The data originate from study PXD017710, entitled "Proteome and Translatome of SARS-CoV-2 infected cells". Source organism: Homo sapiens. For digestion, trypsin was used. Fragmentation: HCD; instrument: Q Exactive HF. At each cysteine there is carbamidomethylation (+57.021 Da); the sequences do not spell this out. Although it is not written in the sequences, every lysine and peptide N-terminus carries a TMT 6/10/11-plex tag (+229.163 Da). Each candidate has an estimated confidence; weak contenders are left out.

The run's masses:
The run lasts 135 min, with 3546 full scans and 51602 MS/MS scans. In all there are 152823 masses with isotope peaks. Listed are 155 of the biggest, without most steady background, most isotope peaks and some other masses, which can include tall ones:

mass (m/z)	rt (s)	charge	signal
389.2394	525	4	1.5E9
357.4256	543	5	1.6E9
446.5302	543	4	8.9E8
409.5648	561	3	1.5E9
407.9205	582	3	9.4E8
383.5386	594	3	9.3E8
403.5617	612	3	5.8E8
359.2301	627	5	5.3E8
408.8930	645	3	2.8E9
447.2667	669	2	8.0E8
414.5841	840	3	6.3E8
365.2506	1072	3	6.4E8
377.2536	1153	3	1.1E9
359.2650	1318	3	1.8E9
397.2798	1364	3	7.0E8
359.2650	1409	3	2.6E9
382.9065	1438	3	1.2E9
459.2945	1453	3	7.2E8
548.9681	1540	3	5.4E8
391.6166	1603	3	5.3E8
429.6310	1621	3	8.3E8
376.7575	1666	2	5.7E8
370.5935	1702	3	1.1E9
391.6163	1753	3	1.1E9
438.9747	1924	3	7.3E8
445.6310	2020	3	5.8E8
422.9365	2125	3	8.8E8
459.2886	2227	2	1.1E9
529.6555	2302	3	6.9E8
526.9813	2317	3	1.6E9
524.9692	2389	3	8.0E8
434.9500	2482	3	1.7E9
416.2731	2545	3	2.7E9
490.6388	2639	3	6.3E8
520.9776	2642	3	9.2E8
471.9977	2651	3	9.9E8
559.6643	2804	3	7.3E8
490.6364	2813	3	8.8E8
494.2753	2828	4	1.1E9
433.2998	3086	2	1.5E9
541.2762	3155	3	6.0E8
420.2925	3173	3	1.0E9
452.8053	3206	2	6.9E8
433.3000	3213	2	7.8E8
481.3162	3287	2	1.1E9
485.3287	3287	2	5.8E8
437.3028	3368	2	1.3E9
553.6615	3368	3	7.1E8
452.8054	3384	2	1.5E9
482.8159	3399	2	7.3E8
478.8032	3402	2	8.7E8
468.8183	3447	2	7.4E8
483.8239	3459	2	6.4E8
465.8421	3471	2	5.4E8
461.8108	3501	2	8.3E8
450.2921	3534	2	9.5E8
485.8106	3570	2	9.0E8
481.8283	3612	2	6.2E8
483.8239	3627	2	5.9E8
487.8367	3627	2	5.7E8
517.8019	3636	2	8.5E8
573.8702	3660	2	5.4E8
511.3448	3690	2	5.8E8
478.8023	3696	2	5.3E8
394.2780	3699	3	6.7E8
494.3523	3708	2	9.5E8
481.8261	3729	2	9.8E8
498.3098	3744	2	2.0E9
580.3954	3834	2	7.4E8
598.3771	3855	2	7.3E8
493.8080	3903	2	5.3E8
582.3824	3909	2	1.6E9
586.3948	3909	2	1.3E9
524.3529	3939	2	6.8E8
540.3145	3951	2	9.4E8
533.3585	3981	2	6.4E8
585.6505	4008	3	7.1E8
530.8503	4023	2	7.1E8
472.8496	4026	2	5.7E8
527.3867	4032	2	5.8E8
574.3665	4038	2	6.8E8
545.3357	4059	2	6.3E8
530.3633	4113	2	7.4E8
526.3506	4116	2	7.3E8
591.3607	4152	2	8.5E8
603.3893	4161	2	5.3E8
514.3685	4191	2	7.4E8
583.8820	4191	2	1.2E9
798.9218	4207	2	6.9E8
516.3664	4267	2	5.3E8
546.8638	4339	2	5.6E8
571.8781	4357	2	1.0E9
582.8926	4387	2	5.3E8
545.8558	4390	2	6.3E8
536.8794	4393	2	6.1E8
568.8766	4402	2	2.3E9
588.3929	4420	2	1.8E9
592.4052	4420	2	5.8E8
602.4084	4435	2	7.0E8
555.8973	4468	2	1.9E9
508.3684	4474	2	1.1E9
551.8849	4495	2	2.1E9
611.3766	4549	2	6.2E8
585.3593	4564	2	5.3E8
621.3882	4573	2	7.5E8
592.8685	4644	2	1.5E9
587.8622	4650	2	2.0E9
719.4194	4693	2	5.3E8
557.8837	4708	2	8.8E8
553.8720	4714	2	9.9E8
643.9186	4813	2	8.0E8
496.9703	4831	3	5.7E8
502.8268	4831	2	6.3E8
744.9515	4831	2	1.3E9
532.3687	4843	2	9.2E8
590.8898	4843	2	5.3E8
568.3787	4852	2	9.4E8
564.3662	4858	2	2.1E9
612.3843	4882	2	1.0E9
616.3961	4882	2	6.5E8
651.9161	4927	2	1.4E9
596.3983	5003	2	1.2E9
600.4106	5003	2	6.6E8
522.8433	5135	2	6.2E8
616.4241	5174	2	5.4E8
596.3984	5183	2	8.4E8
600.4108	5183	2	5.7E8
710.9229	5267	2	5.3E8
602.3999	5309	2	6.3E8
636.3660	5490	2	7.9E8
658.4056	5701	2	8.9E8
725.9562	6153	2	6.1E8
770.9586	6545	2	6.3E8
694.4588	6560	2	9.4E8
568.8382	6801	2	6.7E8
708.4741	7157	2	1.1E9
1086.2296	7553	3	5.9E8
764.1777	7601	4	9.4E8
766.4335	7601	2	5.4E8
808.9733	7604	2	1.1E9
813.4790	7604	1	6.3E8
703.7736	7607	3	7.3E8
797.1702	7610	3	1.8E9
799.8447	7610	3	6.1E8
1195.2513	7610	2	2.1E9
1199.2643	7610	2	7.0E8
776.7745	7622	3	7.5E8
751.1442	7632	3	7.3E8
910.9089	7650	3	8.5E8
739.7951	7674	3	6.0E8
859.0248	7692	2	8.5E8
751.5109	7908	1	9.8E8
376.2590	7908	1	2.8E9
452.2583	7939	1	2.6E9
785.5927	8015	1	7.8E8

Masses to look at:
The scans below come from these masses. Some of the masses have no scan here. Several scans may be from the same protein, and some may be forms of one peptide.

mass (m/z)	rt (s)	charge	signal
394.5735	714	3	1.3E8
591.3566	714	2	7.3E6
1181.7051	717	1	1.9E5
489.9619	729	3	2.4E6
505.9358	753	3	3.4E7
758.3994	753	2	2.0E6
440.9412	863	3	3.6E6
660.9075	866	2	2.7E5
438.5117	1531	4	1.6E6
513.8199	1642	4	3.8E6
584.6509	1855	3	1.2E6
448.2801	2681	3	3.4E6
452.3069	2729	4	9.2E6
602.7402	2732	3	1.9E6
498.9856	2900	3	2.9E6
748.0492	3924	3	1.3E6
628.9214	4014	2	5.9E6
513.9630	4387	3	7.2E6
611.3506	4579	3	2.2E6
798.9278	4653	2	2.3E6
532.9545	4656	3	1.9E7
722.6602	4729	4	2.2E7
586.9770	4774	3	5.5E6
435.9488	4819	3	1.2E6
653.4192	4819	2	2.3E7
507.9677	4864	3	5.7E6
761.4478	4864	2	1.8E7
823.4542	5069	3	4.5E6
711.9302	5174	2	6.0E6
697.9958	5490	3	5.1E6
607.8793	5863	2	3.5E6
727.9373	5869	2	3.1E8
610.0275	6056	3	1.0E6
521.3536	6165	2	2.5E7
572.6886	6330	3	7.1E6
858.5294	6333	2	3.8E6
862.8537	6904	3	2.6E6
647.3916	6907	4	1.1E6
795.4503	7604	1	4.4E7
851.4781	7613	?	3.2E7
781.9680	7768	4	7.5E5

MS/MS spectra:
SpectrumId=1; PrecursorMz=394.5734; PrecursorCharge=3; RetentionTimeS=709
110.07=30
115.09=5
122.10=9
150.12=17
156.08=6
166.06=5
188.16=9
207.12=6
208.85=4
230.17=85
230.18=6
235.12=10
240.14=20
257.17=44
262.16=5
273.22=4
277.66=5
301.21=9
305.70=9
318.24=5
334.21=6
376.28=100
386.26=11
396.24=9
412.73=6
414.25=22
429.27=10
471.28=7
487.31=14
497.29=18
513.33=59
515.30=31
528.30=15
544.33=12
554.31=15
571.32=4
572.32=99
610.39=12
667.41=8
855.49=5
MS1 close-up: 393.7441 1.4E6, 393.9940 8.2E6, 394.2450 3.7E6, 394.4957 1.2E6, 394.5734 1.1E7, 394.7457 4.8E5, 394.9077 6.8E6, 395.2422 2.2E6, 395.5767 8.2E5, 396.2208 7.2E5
Likeliest peptide: PSTGPHK, probability 90%
Peak assignments:
- immonium H, 110.07
- internal PH-CO, 207.12
- tag ion, 230.17
- internal PH, 235.12
- y2++, 257.17
- y3++, 305.70
- y4++, 334.21
- y1+, 376.28
- a2+, 386.26
- b2-H2O+, 396.24
- b2+, 414.25
- a3+, 487.31
- b3-H2O+, 497.29
- y2+, 513.33
- b3+, 515.30
- a4+, 544.33
- b4-H2O+, 554.31
- b4+, 572.32
- y3+, 610.39
- y4+, 667.41
- y6+, 855.49

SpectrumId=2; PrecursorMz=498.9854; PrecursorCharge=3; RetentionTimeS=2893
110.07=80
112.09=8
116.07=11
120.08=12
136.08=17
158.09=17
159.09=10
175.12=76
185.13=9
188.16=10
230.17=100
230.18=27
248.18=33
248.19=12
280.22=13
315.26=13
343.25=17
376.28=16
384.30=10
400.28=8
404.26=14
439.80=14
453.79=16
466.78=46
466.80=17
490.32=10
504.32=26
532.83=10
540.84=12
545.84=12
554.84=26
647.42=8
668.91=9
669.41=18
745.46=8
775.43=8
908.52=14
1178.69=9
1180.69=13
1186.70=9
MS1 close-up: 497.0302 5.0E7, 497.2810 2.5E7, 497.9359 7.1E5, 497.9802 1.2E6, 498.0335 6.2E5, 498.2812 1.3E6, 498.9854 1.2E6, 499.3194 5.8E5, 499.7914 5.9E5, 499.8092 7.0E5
Likeliest peptide: KYGVTTIVR, probability 50%; alternatively KYGVTTLVR, probability 50%
Peak assignments (best match):
- immonium R-NH3, 112.09
- immonium Y, 136.08
- y1-NH3+, 158.09
- y1+, 175.12
- tag ion, 230.17
- b3++, 404.26
- b4++, 453.79
- b5++, 504.32
- b6-H2O++, 545.84
- b6++, 554.84
- y7+, 745.46
- y8+, 908.52

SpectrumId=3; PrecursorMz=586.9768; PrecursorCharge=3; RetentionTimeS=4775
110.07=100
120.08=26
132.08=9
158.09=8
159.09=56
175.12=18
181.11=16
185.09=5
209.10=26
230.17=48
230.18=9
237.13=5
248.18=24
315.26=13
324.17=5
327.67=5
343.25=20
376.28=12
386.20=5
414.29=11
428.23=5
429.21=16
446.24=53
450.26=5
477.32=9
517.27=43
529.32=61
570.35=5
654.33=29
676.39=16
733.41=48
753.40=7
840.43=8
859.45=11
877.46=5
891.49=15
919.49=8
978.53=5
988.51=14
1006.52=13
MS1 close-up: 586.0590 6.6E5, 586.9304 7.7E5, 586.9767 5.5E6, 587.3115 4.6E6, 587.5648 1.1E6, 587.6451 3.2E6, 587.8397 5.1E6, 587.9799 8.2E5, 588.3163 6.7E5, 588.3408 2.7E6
Likeliest peptide: IADFGWSVHAPSSR, probability 99%
Peak assignments:
- immonium H, 110.07
- immonium F, 120.08
- y1-NH3+, 158.09
- immonium W, 159.09
- y1+, 175.12
- internal HA-CO, 181.11
- internal PS, 185.09
- internal HA, 209.10
- tag ion, 230.17
- internal VH, 237.13
- a1+, 315.26
- internal SVH, 324.17
- y6++, 327.67
- b1+, 343.25
- b2+, 414.29
- y4-H2O+, 428.23
- y4-NH3+, 429.21
- y4+, 446.24
- y5+, 517.27
- b3+, 529.32
- y6+, 654.33
- b4+, 676.39
- b5+, 733.41
- y7+, 753.40
- y8+, 840.43
- a6+, 891.49
- b6+, 919.49
- a7+, 978.53
- b7-H2O+, 988.51
- b7+, 1006.52

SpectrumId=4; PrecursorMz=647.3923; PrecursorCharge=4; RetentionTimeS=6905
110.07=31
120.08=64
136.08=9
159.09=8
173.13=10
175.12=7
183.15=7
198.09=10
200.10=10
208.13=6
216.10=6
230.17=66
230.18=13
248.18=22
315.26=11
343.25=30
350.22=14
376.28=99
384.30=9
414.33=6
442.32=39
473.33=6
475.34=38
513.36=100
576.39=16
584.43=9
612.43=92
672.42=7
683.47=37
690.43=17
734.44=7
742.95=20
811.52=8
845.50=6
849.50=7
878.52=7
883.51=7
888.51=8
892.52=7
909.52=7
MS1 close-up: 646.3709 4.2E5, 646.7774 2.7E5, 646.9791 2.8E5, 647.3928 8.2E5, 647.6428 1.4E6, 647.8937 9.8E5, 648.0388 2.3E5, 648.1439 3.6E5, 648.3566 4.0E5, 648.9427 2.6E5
Likeliest peptide: LVAVAQSGFPLRVESINTVK, probability 99%
Peak assignments:
- immonium F, 120.08
- internal QS-H2O, 198.09
- internal AQ, 200.10
- internal QS, 216.10
- tag ion, 230.17
- a1+, 315.26
- b1+, 343.25
- y1+, 376.28
- a2+, 414.33
- b2+, 442.32
- y2+, 475.34
- b3+, 513.36
- y3+, 576.39
- a4+, 584.43
- b4+, 612.43
- y4-H2O+, 672.42
- b5+, 683.47
- y4+, 690.43
- y11-NH3++, 734.44
- y11++, 742.95
- b6+, 811.52
- b15-H2O++, 883.51
- y14++, 888.51
- b15++, 892.52

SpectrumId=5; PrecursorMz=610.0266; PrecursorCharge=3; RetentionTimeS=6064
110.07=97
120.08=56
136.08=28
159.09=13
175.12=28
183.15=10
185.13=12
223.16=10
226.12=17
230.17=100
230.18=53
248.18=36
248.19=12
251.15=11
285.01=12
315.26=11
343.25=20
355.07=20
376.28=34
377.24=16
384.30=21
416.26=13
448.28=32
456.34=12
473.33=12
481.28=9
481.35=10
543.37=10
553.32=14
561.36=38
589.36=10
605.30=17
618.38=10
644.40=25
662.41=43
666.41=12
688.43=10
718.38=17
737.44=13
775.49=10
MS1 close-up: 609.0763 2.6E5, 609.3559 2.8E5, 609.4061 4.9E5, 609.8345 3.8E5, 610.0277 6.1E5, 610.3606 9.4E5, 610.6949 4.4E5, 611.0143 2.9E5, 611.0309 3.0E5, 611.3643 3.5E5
Likeliest peptide: FALTLTSQALHIQR, probability 99%
Peak assignments:
- immonium H, 110.07
- immonium F, 120.08
- y1+, 175.12
- internal AL, 185.13
- internal LH-CO, 223.16
- tag ion, 230.17
- internal LH, 251.15
- b1+, 377.24
- y3+, 416.26
- b2+, 448.28
- y4+, 553.32
- b3+, 561.36
- b4-H2O+, 644.40
- b4+, 662.41
- y5+, 666.41
- y6+, 737.44
- b5+, 775.49

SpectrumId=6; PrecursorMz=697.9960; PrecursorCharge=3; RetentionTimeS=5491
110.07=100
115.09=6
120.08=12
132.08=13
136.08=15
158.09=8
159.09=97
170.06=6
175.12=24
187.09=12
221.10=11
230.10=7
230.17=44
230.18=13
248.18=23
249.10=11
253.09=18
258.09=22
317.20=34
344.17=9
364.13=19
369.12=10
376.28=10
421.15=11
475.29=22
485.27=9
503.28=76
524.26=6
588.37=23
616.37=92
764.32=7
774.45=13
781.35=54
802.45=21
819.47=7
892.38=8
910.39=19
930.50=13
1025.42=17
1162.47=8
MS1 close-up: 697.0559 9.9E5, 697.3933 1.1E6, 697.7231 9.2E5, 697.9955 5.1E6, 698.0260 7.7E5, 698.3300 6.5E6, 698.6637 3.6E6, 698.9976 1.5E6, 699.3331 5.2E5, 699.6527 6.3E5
Likeliest peptide: SWLWQHDEPCYWR, probability 99%
Peak assignments:
- immonium H, 110.07
- immonium Y, 136.08
- y1-NH3+, 158.09
- immonium W, 159.09
- y1+, 175.12
- internal PC-CO, 230.10
- tag ion, 230.17
- internal HD, 253.09
- internal PC, 258.09
- b1+, 317.20
- y2-NH3+, 344.17
- internal PCY, 421.15
- a2+, 475.29
- b2-H2O+, 485.27
- b2+, 503.28
- y3+, 524.26
- a3+, 588.37
- b3+, 616.37
- y5-NH3+, 764.32
- a4+, 774.45
- y5+, 781.35
- b4+, 802.45
- y6-H2O+, 892.38
- y6+, 910.39
- b5+, 930.50
- y7+, 1025.42
- y8+, 1162.47

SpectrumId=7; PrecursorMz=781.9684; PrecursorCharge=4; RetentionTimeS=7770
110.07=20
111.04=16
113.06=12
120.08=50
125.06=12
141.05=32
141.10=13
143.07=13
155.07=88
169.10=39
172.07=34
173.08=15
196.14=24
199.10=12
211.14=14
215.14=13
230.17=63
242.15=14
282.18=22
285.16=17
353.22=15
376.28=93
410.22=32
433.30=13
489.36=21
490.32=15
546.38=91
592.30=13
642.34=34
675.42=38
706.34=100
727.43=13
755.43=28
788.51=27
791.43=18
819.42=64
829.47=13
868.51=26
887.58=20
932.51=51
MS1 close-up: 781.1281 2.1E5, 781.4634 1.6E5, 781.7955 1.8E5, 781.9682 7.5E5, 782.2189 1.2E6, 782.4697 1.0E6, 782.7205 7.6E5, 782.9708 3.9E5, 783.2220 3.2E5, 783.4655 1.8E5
Likeliest peptide: SM[Oxidation]AGNIIPAIATTNAVIAGLIVLEGLK, probability 90%
Peak assignments:
- internal PA-CO, 141.10
- internal PA, 169.10
- internal GN, 172.07
- internal IP, 211.14
- tag ion, 230.17
- internal IAG, 242.15
- internal IPA, 282.18
- internal GNI, 285.16
- internal PAIA, 353.22
- y1+, 376.28
- y2+, 489.36
- y3+, 546.38
- b4+, 592.30
- b5-CH4SO+, 642.34
- y4+, 675.42
- b5+, 706.34
- b6-CH4SO+, 755.43
- y5+, 788.51
- a6+, 791.43
- b6+, 819.42
- b7-CH4SO+, 868.51
- y6+, 887.58
- b7+, 932.51

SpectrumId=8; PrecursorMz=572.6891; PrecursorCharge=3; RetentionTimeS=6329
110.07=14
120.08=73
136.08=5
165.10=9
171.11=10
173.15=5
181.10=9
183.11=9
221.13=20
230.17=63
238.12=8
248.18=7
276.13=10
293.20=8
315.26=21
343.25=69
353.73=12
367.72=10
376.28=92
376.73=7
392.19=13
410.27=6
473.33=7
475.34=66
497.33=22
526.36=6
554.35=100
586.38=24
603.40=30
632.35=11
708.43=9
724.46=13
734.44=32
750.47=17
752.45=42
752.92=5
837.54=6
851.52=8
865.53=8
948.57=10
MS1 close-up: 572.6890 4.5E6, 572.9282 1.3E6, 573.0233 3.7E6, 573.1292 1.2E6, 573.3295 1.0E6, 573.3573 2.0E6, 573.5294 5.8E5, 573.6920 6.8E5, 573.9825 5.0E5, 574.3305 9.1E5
Likeliest peptide: LPGGPTLTFQVK, probability 99%
Peak assignments:
- immonium F, 120.08
- tag ion, 230.17
- internal FQ, 276.13
- a1+, 315.26
- b1+, 343.25
- y1+, 376.28
- y2+, 475.34
- b3+, 497.33
- a4+, 526.36
- b4+, 554.35
- y3-NH3+, 586.38
- y3+, 603.40
- a6+, 724.46
- b6-H2O+, 734.44
- y4+, 750.47
- b6+, 752.45
- a7+, 837.54
- y5+, 851.52
- b7+, 865.53
- b8-H2O+, 948.57

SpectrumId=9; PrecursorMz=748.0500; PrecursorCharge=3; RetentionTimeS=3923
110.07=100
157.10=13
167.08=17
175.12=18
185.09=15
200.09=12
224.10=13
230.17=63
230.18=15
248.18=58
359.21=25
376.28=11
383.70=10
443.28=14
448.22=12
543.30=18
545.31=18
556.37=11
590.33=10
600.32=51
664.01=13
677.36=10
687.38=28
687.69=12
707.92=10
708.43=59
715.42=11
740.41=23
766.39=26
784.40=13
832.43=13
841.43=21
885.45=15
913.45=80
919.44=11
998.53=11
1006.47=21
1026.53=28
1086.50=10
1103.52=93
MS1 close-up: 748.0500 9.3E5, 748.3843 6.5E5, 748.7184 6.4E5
Likeliest peptide: EPSGPSELIPSSTFSAHNR, probability 99%
Peak assignments:
- immonium H, 110.07
- internal PS-CO, 157.10
- internal PS-H2O, 167.08
- y1+, 175.12
- internal PS, 185.09
- tag ion, 230.17
- b1+, 359.21
- b3+, 543.30
- b4+, 600.32
- b6-H2O+, 766.39
- b6+, 784.40
- y16-H2O++, 841.43
- a7+, 885.45
- b7+, 913.45
- y8+, 919.44
- a8+, 998.53
- y9+, 1006.47
- b8+, 1026.53
- y10-NH3+, 1086.50
- y10+, 1103.52

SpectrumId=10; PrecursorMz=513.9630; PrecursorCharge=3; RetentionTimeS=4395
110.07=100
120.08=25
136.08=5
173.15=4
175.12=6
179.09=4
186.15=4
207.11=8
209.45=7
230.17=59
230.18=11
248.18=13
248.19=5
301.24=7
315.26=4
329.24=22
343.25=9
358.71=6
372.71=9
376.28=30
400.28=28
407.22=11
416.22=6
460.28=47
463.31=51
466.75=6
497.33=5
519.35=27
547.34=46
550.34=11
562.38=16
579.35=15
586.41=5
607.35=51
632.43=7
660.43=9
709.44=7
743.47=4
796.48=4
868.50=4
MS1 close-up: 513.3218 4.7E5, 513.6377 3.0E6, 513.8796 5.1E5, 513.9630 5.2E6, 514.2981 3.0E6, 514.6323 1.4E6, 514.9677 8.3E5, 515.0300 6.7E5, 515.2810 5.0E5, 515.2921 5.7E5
Likeliest peptide: VMFHSFVSK, probability 99%
Peak assignments:
- immonium H, 110.07
- immonium F, 120.08
- tag ion, 230.17
- a1+, 301.24
- b1+, 329.24
- b4++, 372.71
- y1+, 376.28
- b5-H2O++, 407.22
- b5++, 416.22
- b2+, 460.28
- y2+, 463.31
- y3+, 562.38
- a3+, 579.35
- b3+, 607.35
- y4+, 709.44
- y5+, 796.48

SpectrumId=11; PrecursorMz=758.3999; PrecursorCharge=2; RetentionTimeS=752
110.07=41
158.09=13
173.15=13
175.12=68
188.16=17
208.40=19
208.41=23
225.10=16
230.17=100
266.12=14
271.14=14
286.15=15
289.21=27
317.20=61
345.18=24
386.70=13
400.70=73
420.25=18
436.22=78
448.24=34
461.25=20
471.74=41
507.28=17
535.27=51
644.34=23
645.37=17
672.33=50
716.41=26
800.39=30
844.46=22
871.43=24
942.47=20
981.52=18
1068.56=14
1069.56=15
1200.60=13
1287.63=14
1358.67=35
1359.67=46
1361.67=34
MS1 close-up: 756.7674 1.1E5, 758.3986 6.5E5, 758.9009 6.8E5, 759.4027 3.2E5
Likeliest peptide: SMSHQAAIASQR, probability 99%
Peak assignments:
- immonium H, 110.07
- y1-NH3+, 158.09
- y1+, 175.12
- internal SH, 225.10
- tag ion, 230.17
- internal HQ, 266.12
- internal QAA, 271.14
- y2-NH3+, 286.15
- a1+, 289.21
- b1+, 317.20
- a2+, 420.25
- b6++, 436.22
- b2+, 448.24
- y4+, 461.25
- b7++, 471.74
- a3+, 507.28
- b3+, 535.27
- a4+, 644.34
- y6+, 645.37
- b4+, 672.33
- y7+, 716.41
- b5+, 800.39
- y8+, 844.46
- b6+, 871.43
- b7+, 942.47
- y9+, 981.52
- y10+, 1068.56
- y10+ isotope, 1069.56

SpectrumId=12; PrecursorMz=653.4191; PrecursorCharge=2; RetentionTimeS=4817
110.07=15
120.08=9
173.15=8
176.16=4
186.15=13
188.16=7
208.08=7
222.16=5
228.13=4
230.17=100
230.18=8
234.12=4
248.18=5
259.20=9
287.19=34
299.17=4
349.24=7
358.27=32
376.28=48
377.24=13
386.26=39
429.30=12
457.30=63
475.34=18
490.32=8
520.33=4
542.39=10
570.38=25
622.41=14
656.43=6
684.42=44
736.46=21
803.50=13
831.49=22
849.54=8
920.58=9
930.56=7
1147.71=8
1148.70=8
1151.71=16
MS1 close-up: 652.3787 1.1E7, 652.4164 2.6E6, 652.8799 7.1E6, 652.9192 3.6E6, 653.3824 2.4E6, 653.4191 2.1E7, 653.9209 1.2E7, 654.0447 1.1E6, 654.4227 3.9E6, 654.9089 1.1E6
Likeliest peptide: GVAINFVK, probability 99%
Peak assignments:
- immonium F, 120.08
- internal IN, 228.13
- tag ion, 230.17
- a1+, 259.20
- b1+, 287.19
- internal AIN, 299.17
- a2+, 358.27
- y1+, 376.28
- b2+, 386.26
- a3+, 429.30
- b3+, 457.30
- y2+, 475.34
- a4+, 542.39
- b4+, 570.38
- y3+, 622.41
- a5+, 656.43
- b5+, 684.42
- y4+, 736.46
- a6+, 803.50
- b6+, 831.49
- y5+, 849.54
- y6+, 920.58
- b7+, 930.56

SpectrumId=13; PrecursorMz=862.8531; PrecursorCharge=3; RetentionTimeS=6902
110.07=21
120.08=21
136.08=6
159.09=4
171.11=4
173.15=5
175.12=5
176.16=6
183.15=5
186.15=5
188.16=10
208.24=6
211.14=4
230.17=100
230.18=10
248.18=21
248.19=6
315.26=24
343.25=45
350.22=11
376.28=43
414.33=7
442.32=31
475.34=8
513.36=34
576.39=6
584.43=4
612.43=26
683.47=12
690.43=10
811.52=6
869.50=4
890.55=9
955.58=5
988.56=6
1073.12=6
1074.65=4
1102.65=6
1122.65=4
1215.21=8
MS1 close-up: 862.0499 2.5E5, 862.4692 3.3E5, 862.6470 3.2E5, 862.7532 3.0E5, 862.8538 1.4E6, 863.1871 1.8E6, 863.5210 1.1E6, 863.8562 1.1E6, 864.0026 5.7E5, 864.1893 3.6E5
Same neutral mass as scan 4, in a different charge state and at about the same time. Recurring here: scan 4's b3+, b4+, b5+, b6+, y1+, y2+, y3+ and y4+.
Likeliest peptide: LVAVAQSGFPLRVESINTVK, probability 99%
Peak assignments:
- immonium F, 120.08
- internal VA, 171.11
- internal PL-CO, 183.15
- internal PL, 211.14
- tag ion, 230.17
- a1+, 315.26
- b1+, 343.25
- y1+, 376.28
- a2+, 414.33
- b2+, 442.32
- y2+, 475.34
- b3+, 513.36
- y3+, 576.39
- a4+, 584.43
- b4+, 612.43
- b5+, 683.47
- y4+, 690.43
- b6+, 811.52
- y6+, 890.55
- b8+, 955.58
- y18++, 1073.12
- a9+, 1074.65
- b9+, 1102.65
- y19++, 1122.65

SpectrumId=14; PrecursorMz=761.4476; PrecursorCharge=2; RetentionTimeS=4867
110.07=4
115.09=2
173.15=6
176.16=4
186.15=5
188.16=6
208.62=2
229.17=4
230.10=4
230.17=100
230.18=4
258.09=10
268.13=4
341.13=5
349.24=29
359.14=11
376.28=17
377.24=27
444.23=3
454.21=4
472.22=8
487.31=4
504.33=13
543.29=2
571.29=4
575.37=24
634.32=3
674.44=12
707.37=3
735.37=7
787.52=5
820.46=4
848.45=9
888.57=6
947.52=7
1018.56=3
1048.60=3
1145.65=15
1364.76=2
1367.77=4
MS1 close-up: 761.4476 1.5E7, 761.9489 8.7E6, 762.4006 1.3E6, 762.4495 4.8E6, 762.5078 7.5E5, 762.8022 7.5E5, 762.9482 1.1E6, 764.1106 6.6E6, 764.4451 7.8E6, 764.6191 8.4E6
Likeliest peptide: FPCTLVAQK, probability 99%
Peak assignments:
- internal PC-CO, 230.10
- tag ion, 230.17
- internal PC, 258.09
- internal PCT-H2O, 341.13
- a1+, 349.24
- internal PCT, 359.14
- y1+, 376.28
- b1+, 377.24
- internal PCTL, 472.22
- y2-NH3+, 487.31
- y2+, 504.33
- internal PCTLV, 571.29
- y3+, 575.37
- b3+, 634.32
- y4+, 674.44
- a4+, 707.37
- b4+, 735.37
- y5+, 787.52
- a5+, 820.46
- b5+, 848.45
- y6+, 888.57
- b6+, 947.52
- b7+, 1018.56
- y7+, 1048.60
- y8+, 1145.65

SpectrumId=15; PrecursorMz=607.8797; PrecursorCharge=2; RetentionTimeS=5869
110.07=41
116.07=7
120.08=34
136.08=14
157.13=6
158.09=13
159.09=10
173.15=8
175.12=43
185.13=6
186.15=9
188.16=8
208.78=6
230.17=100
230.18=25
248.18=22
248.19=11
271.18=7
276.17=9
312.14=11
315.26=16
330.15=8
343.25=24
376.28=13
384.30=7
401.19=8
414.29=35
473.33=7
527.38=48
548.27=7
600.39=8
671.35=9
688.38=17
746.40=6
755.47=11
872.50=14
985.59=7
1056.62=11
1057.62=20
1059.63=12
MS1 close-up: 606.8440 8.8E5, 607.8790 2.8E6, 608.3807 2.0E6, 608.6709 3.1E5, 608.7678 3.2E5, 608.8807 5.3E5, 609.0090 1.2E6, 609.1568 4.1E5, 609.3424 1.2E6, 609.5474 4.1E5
Likeliest peptide: LALPMTALR, probability 99%
Peak assignments:
- y1-NH3+, 158.09
- y1+, 175.12
- tag ion, 230.17
- y2-NH3+, 271.18
- internal PMT-H2O, 312.14
- a1+, 315.26
- internal PMT, 330.15
- b1+, 343.25
- internal PMTA, 401.19
- b2+, 414.29
- b3+, 527.38
- y6-NH3+, 671.35
- y6+, 688.38
- b5+, 755.47
- y8+, 872.50

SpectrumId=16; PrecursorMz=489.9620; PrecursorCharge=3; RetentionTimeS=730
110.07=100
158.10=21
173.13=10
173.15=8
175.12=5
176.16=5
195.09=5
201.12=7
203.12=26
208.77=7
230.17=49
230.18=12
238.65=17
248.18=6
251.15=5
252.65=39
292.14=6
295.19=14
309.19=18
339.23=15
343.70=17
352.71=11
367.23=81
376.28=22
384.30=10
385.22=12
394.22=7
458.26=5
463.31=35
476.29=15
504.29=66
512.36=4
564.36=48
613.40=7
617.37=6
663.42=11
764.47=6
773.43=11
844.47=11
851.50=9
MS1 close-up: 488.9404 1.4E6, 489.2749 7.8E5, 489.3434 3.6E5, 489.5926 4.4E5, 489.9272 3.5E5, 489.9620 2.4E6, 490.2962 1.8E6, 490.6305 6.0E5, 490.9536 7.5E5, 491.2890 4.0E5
Likeliest peptide: HHLSTVTSK, probability 99%
Peak assignments:
- immonium H, 110.07
- internal LS-CO, 173.13
- internal LS, 201.12
- tag ion, 230.17
- internal HL, 251.15
- b2++, 252.65
- b3++, 309.19
- a1+, 339.23
- b4-H2O++, 343.70
- b4++, 352.71
- b1+, 367.23
- y1+, 376.28
- b5-H2O++, 394.22
- y2+, 463.31
- a2+, 476.29
- b2+, 504.29
- y3+, 564.36
- b3+, 617.37
- y4+, 663.42
- y5+, 764.47
- y6+, 851.50

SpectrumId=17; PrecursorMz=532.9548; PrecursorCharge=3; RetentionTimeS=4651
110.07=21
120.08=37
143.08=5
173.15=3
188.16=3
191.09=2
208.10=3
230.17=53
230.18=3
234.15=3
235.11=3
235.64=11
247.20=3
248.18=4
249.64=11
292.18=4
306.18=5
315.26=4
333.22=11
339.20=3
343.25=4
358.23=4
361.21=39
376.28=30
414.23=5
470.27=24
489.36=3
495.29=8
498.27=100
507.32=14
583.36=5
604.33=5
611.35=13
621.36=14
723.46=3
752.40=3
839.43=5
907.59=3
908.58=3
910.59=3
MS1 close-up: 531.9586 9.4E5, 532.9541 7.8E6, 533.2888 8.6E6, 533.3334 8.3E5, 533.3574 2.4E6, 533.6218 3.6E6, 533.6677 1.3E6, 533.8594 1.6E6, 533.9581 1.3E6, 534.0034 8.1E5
Likeliest peptide: MHIFSMNMK, probability 99%
Peak assignments:
- immonium H, 110.07
- immonium F, 120.08
- tag ion, 230.17
- internal FS, 235.11
- b2++, 249.64
- b3++, 306.18
- a1+, 333.22
- b1+, 361.21
- y1+, 376.28
- b5-H2O++, 414.23
- a2+, 470.27
- b2+, 498.27
- y2+, 507.32
- a3+, 583.36
- y3-NH3+, 604.33
- b3+, 611.35
- y3+, 621.36
- y4+, 752.40
- y5+, 839.43

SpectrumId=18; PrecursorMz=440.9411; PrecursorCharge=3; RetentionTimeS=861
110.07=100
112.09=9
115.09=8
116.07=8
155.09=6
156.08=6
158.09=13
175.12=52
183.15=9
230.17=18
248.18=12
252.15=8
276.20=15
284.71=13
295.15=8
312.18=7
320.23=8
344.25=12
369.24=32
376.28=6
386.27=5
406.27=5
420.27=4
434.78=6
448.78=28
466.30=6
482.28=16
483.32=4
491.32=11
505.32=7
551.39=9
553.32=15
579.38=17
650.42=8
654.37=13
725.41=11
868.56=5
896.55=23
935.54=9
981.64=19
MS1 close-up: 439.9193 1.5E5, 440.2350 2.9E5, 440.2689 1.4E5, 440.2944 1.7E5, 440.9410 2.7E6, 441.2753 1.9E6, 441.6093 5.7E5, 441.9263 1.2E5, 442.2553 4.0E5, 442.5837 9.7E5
Likeliest peptide: RPIATAGLHR, probability 99%
Peak assignments:
- immonium H, 110.07
- immonium R-NH3, 112.09
- y1-NH3+, 158.09
- y1+, 175.12
- tag ion, 230.17
- y2-NH3+, 295.15
- y2+, 312.18
- b1+, 386.27
- b6++, 420.27
- b7++, 448.78
- b2-NH3+, 466.30
- y4+, 482.28
- b2+, 483.32
- b8++, 505.32
- y5+, 553.32
- b3-NH3+, 579.38
- b4-NH3+, 650.42
- y6+, 654.37
- y7+, 725.41
- a7+, 868.56
- b7+, 896.55
- y9+, 935.54

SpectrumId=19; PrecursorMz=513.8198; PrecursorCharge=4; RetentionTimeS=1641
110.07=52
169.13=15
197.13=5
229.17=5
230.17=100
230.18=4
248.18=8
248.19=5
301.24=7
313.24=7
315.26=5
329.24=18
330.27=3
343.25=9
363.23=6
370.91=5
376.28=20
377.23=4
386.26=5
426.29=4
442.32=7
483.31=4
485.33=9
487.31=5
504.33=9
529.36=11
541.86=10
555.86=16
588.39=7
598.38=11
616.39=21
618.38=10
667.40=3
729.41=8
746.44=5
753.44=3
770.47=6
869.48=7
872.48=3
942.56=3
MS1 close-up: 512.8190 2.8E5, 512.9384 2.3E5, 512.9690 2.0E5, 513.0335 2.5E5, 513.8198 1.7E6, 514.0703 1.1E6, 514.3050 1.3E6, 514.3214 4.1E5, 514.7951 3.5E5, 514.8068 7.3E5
Likeliest peptide: LVSSHKPVQNQK, probability 99%
Peak assignments:
- immonium H, 110.07
- internal PV-CO, 169.13
- internal PV, 197.13
- tag ion, 230.17
- a1+, 315.26
- b1+, 343.25
- b6+++, 370.91
- y1+, 376.28
- b5++, 377.23
- b2+, 442.32
- y2-NH3+, 487.31
- y2+, 504.33
- b3+, 529.36
- b6++, 555.86
- a4+, 588.39
- b4-H2O+, 598.38
- b4+, 616.39
- y3+, 618.38
- y4-NH3+, 729.41
- y4+, 746.44
- b5+, 753.44
- y6+, 942.56

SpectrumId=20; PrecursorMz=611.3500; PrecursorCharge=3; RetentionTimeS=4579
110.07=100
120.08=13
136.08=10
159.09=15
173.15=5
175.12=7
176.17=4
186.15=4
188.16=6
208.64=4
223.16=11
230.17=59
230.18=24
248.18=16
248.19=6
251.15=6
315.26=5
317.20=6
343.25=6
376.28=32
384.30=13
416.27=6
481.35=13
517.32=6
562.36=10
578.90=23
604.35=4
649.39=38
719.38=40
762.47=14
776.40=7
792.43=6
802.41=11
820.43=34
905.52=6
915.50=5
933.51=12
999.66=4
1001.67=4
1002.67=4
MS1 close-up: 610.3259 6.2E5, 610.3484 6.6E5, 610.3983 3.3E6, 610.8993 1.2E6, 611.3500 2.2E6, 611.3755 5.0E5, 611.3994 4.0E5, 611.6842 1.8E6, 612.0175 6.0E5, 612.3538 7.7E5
Likeliest peptide: SVTSDTIHISWK, probability 99%
Peak assignments:
- immonium H, 110.07
- immonium W, 159.09
- internal IH-CO, 223.16
- tag ion, 230.17
- internal IH, 251.15
- b1+, 317.20
- y1+, 376.28
- b2+, 416.27
- b3+, 517.32
- y2+, 562.36
- b4+, 604.35
- y3+, 649.39
- b5+, 719.38
- y4+, 762.47
- a6+, 792.43
- b6-H2O+, 802.41
- b6+, 820.43
- a7+, 905.52
- b7-H2O+, 915.50
- b7+, 933.51

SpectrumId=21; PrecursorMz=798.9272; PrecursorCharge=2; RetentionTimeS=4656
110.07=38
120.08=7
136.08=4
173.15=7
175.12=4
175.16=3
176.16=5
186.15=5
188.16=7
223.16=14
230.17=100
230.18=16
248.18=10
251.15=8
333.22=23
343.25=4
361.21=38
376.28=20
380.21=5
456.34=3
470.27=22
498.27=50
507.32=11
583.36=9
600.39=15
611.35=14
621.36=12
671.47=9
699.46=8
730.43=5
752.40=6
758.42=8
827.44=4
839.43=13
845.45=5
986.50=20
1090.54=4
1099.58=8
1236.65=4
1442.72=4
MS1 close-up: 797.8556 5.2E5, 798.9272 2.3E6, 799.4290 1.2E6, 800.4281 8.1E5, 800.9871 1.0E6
Same neutral mass as scan 17, in a different charge state and at about the same time. Shared peaks include that scan's b1+, b2+, b3+, y1+, y2+, y3+, y4+ and y5+.
Likeliest peptide: MHIFSMNMK, probability 99%
Peak assignments:
- immonium H, 110.07
- immonium F, 120.08
- internal HI-CO, 223.16
- tag ion, 230.17
- internal HI, 251.15
- a1+, 333.22
- b1+, 361.21
- y1+, 376.28
- a2+, 470.27
- b2+, 498.27
- y2+, 507.32
- a3+, 583.36
- b3+, 611.35
- y3+, 621.36
- a4+, 730.43
- y4+, 752.40
- b4+, 758.42
- b5-H2O+, 827.44
- y5+, 839.43
- b5+, 845.45
- y6+, 986.50
- b7+, 1090.54
- y7+, 1099.58
- y8+, 1236.65

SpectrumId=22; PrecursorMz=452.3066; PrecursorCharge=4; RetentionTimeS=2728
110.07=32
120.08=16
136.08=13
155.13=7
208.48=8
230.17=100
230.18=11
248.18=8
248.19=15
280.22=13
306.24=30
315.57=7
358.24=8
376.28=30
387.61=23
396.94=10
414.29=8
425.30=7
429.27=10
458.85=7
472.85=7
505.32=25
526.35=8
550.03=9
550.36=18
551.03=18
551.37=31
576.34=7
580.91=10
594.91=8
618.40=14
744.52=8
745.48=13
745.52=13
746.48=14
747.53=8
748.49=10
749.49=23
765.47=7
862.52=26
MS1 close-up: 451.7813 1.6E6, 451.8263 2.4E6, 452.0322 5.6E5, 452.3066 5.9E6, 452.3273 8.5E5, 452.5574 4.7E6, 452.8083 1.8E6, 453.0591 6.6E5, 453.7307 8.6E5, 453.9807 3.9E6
Likeliest peptide: KKPFIEK, probability 99%
Peak assignments:
- immonium F, 120.08
- tag ion, 230.17
- b2+++, 315.57
- y1+, 376.28
- b4+++, 396.94
- b2++, 472.85
- y2+, 505.32
- b4++, 594.91
- y3+, 618.40
- y4+, 765.47
- y5+, 862.52

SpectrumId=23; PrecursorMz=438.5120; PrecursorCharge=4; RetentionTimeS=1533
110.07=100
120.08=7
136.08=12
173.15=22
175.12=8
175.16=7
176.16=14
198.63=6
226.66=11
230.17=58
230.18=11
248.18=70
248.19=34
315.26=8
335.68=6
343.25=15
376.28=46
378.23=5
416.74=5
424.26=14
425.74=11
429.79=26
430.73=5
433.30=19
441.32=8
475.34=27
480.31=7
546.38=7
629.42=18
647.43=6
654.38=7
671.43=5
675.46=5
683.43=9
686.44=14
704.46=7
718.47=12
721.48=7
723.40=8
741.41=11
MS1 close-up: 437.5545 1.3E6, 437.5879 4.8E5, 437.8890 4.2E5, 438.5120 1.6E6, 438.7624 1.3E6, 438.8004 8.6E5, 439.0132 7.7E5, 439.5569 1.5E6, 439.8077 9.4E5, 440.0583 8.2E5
Likeliest peptide: LHSSSHPTSIVK, probability 99%
Peak assignments:
- immonium H, 110.07
- tag ion, 230.17
- a1+, 315.26
- b1+, 343.25
- y1+, 376.28
- b6-H2O++, 430.73
- y2+, 475.34
- b2+, 480.31
- b4+, 654.38
- y4+, 675.46
- b5-H2O+, 723.40
- b5+, 741.41

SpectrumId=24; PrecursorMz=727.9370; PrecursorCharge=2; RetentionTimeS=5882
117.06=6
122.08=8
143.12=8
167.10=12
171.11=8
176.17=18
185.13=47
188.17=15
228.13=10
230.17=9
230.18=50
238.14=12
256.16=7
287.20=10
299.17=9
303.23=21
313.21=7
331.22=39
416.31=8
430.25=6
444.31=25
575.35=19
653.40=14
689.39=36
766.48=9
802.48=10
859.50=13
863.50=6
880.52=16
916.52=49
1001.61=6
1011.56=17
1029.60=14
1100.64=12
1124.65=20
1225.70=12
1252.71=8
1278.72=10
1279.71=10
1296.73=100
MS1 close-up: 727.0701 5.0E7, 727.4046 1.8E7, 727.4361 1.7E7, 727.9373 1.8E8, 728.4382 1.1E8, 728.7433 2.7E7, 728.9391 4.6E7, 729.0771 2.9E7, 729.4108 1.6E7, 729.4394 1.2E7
Likeliest peptide: no reliable match

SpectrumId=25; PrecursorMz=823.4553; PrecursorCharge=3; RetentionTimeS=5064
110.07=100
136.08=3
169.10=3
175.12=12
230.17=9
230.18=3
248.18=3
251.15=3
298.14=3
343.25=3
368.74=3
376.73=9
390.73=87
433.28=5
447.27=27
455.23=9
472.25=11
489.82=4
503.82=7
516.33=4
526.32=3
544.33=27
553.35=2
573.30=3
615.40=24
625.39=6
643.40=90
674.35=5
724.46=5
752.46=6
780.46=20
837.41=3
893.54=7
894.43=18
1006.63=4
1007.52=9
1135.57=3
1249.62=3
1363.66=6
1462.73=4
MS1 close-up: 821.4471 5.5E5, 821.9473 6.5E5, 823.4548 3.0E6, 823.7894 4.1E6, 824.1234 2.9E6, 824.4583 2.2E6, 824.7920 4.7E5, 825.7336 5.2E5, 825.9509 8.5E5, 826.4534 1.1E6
Likeliest peptide: IGGSVHLIVNNQLGYTTPAER, probability 99%
Peak assignments:
- immonium H, 110.07
- immonium Y, 136.08
- internal PA, 169.10
- y1+, 175.12
- tag ion, 230.17
- internal HL, 251.15
- internal PAE, 298.14
- b1+, 343.25
- b6++, 390.73
- b7++, 447.27
- y4-NH3+, 455.23
- y4+, 472.25
- b8++, 503.82
- a4+, 516.33
- b4-H2O+, 526.32
- b4+, 544.33
- b9++, 553.35
- y5+, 573.30
- a5+, 615.40
- b5-H2O+, 625.39
- b5+, 643.40
- y6+, 674.35
- a6+, 752.46
- b6+, 780.46
- y7+, 837.41
- b7+, 893.54
- y8+, 894.43
- b8+, 1006.63
- y9+, 1007.52
- y10+, 1135.57
- y11+, 1249.62
- y12+, 1363.66
- y13+, 1462.73

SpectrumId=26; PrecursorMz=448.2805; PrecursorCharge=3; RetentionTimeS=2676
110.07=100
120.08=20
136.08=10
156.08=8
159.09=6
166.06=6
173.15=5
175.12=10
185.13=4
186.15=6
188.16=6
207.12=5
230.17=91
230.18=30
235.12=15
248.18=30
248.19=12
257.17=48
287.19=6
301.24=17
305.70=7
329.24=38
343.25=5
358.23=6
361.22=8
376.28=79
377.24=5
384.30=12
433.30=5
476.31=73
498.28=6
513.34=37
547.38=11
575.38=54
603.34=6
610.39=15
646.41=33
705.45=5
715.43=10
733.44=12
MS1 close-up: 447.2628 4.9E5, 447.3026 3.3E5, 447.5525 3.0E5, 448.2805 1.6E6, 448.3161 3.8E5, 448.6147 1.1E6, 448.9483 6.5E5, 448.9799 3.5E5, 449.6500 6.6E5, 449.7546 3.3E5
Likeliest peptide: VFVASPHK, probability 99%
Peak assignments:
- immonium H, 110.07
- immonium F, 120.08
- internal PH-CO, 207.12
- tag ion, 230.17
- internal PH, 235.12
- y2++, 257.17
- a1+, 301.24
- y3++, 305.70
- b1+, 329.24
- y1+, 376.28
- b2+, 476.31
- y2+, 513.34
- a3+, 547.38
- b3+, 575.38
- y3+, 610.39
- b4+, 646.41
- a5+, 705.45
- b5-H2O+, 715.43
- b5+, 733.44

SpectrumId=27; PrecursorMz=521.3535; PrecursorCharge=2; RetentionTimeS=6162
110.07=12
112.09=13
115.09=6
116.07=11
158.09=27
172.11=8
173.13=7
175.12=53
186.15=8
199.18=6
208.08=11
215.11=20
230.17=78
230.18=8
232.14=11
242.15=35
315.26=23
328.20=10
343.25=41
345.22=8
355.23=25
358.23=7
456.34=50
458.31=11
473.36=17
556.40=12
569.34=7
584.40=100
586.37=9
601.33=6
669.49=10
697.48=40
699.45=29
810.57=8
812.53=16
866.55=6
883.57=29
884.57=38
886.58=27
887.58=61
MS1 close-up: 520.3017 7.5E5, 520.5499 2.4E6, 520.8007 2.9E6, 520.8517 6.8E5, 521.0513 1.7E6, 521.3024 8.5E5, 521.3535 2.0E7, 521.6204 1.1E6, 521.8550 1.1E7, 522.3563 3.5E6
Likeliest peptide: LLQLLGR, probability 70%; alternatively LIQLLGR, probability 30%
Peak assignments (best match):
- immonium R-NH3, 112.09
- y1-NH3+, 158.09
- y1+, 175.12
- y2-NH3+, 215.11
- tag ion, 230.17
- y2+, 232.14
- internal LQ, 242.15
- a1+, 315.26
- y3-NH3+, 328.20
- b1+, 343.25
- y3+, 345.22
- internal LQL, 355.23
- b2+, 456.34
- y4+, 458.31
- a3+, 556.40
- y5-NH3+, 569.34
- b3+, 584.40
- y5+, 586.37
- a4+, 669.49
- b4+, 697.48
- y6+, 699.45
- b5+, 810.57

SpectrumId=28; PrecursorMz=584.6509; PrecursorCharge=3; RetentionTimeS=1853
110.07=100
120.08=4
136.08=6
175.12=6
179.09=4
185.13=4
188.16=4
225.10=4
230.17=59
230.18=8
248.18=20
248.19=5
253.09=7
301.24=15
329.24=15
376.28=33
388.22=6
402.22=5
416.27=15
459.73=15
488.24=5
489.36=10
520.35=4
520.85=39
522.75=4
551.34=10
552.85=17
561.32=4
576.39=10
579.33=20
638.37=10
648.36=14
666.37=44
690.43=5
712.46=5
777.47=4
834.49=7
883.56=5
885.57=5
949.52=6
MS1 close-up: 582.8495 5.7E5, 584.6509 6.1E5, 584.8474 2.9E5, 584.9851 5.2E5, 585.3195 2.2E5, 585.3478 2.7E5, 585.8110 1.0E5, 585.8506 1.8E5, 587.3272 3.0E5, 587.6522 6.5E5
Likeliest peptide: VSYSHDGSNSLK, probability 99%
Peak assignments:
- immonium H, 110.07
- immonium Y, 136.08
- internal SH, 225.10
- tag ion, 230.17
- internal HD, 253.09
- a1+, 301.24
- b1+, 329.24
- y1+, 376.28
- b5++, 402.22
- b2+, 416.27
- b6++, 459.73
- b7++, 488.24
- y2+, 489.36
- b8-H2O++, 522.75
- a3+, 551.34
- b3-H2O+, 561.32
- y3+, 576.39
- b3+, 579.33
- a4+, 638.37
- b4-H2O+, 648.36
- b4+, 666.37
- y4+, 690.43
- y5+, 777.47
- y6+, 834.49
- y7+, 949.52

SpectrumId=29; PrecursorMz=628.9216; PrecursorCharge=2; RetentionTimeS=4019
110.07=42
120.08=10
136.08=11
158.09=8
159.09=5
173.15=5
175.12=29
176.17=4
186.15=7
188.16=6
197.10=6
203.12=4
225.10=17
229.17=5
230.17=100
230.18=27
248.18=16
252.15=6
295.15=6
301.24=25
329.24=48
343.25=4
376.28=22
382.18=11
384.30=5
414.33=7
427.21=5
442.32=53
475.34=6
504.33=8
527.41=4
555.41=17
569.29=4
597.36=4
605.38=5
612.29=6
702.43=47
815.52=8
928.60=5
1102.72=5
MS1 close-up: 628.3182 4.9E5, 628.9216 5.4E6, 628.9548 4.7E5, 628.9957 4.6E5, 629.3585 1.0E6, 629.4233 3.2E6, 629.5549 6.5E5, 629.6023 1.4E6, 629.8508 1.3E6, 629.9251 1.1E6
Likeliest peptide: VLLPTQK, probability 99%
Peak assignments:
- tag ion, 230.17
- a1+, 301.24
- b1+, 329.24
- y1+, 376.28
- a2+, 414.33
- b2+, 442.32
- y2+, 504.33
- a3+, 527.41
- b3+, 555.41
- y3+, 605.38
- y4+, 702.43
- y5+, 815.52
- y6+, 928.60

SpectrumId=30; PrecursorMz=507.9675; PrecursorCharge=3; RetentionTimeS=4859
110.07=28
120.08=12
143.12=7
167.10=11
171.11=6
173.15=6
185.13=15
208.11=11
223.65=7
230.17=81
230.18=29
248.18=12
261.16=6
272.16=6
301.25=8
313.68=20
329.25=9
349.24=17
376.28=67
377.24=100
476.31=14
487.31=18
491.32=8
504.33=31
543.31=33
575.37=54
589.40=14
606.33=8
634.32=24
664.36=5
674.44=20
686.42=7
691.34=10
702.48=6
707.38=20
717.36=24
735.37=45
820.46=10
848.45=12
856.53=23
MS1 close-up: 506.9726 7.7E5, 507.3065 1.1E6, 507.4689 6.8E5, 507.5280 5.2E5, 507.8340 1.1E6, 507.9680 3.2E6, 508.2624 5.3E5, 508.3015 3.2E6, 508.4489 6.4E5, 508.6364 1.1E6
The same neutral mass as scan 14, at another charge and at about the same time. Shared peaks include that scan's b1+, b3+, b4+, b5+, y1+, y2+, y3+ and y4+.
Likeliest peptide: FPCTLVAQK, probability 99%
Peak assignments:
- immonium F, 120.08
- internal VA-CO, 143.12
- internal VA, 171.11
- tag ion, 230.17
- a1+, 349.24
- y1+, 376.28
- b1+, 377.24
- y2-NH3+, 487.31
- y2+, 504.33
- y3+, 575.37
- a3+, 606.33
- b3+, 634.32
- y4+, 674.44
- a4+, 707.38
- b4-H2O+, 717.36
- b4+, 735.37
- a5+, 820.46
- b5+, 848.45

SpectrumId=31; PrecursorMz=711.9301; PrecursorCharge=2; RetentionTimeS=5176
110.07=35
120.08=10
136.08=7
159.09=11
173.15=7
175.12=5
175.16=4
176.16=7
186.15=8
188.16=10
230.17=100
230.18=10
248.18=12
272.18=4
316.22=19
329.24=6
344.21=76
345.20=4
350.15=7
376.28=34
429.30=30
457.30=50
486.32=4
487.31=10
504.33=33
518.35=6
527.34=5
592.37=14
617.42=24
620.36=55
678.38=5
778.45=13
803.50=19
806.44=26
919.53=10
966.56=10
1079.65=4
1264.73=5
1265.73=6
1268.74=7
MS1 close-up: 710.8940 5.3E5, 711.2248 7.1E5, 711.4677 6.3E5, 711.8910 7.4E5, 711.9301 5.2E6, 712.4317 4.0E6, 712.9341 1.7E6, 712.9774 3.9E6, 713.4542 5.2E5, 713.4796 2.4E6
Likeliest peptide: NLYWIQK, probability 99%
Peak assignments:
- immonium Y, 136.08
- immonium W, 159.09
- tag ion, 230.17
- a1+, 316.22
- b1+, 344.21
- internal YW, 350.15
- y1+, 376.28
- a2+, 429.30
- b2+, 457.30
- y2-H2O+, 486.32
- y2-NH3+, 487.31
- y2+, 504.33
- a3+, 592.37
- y3+, 617.42
- b3+, 620.36
- a4+, 778.45
- y4+, 803.50
- b4+, 806.44
- b5+, 919.53
- y5+, 966.56
- y6+, 1079.65

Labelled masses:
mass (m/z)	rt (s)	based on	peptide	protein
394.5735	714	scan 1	PSTGPHK	RPS4X (or a close relative)
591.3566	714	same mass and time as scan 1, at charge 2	PSTGPHK	RPS4X (or a close relative)
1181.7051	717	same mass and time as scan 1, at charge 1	PSTGPHK	RPS4X (or a close relative)
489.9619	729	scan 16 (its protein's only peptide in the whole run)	HHLSTVTSK	ZWILCH (rests on one peptide)
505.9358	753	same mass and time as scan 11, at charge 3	SMSHQAAIASQR	VPS26B
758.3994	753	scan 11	SMSHQAAIASQR	VPS26B
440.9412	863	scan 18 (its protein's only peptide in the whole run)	RPIATAGLHR	NDUFC2 (or a close relative) (rests on one peptide)
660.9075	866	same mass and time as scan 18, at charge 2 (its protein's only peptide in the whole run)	RPIATAGLHR	NDUFC2 (or a close relative) (rests on one peptide)
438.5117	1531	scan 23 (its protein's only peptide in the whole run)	LHSSSHPTSIVK	USP33 (rests on one peptide)
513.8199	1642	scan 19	LVSSHKPVQNQK	AURKA
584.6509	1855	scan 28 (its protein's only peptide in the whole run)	VSYSHDGSNSLK	FRAS1 (rests on one peptide)
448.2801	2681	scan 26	VFVASPHK	CAB39L
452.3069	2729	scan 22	KKPFIEK	LTV1
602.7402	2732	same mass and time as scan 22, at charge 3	KKPFIEK	LTV1
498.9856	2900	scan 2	KYGVTTIVR (I or L uncertain)	PTP4A1 (or a close relative)
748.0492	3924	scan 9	EPSGPSELIPSSTFSAHNR	LTV1
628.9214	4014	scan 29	VLLPTQK	LTV1
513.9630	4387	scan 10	VMFHSFVSK	PPAN
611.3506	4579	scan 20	SVTSDTIHISWK	FLRT3
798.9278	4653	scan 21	MHIFSMNMK	UBA2
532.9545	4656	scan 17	MHIFSMNMK	UBA2
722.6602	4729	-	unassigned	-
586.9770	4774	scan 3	IADFGWSVHAPSSR	AURKA
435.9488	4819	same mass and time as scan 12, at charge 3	GVAINFVK	EIF4A3
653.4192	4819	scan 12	GVAINFVK	EIF4A3
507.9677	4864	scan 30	FPCTLVAQK	ITPA
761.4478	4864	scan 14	FPCTLVAQK	ITPA
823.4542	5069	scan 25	IGGSVHLIVNNQLGYTTPAER	DHTKD1
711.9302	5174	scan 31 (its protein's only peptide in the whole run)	NLYWIQK	PTER (rests on one peptide)
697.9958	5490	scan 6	SWLWQHDEPCYWR	MRPS34
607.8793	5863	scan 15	LALPMTALR	FLRT3
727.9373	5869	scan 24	unassigned	-
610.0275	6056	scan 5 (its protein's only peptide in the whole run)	FALTLTSQALHIQR	SPHK2 (rests on one peptide)
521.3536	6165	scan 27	LLQLLGR (I or L uncertain)	MRPS34 (or a close relative)
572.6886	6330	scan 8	LPGGPTLTFQVK	PPAN
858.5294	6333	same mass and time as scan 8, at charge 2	LPGGPTLTFQVK	PPAN
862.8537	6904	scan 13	LVAVAQSGFPLRVESINTVK	REPS1
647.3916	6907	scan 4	LVAVAQSGFPLRVESINTVK	REPS1
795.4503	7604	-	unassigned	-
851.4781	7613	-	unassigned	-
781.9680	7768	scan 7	SM[Oxidation]AGNIIPAIATTNAVIAGLIVLEGLK	UBA2

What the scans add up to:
- Scans 3 and 19: 2 peptides of Aurora kinase A (AURKA, O14965). These scans cover residues 64-75 and 272-285 of its 403 residues.
- Scans 6 and 27: 2 peptides of Small ribosomal subunit protein mS34 (MRPS34, P82930). These scans cover residues 64-70 and 84-96 of its 218 residues. 1 of the peptides could also come from a close relative.
- Scans 7, 17 and 21: 2 peptides of SUMO-activating enzyme subunit 2 (UBA2, Q9UBT2). These scans cover residues 363-371 and 378-404 of its 640 residues.
- Scans 8 and 10: 2 peptides of Suppressor of SWI4 1 homolog (PPAN, Q9NQ55). These scans cover residues 102-113 and 295-303 of its 473 residues.
- Scans 9, 22 and 29: 3 peptides of Protein LTV1 homolog (LTV1, Q96GA3). These scans cover residues 6-12, 39-45 and 74-92 of its 475 residues.
- Scans 15 and 20: 2 peptides of Leucine-rich repeat transmembrane protein FLRT3 (FLRT3, Q9NZU0). These scans cover residues 417-437 of its 649 residues.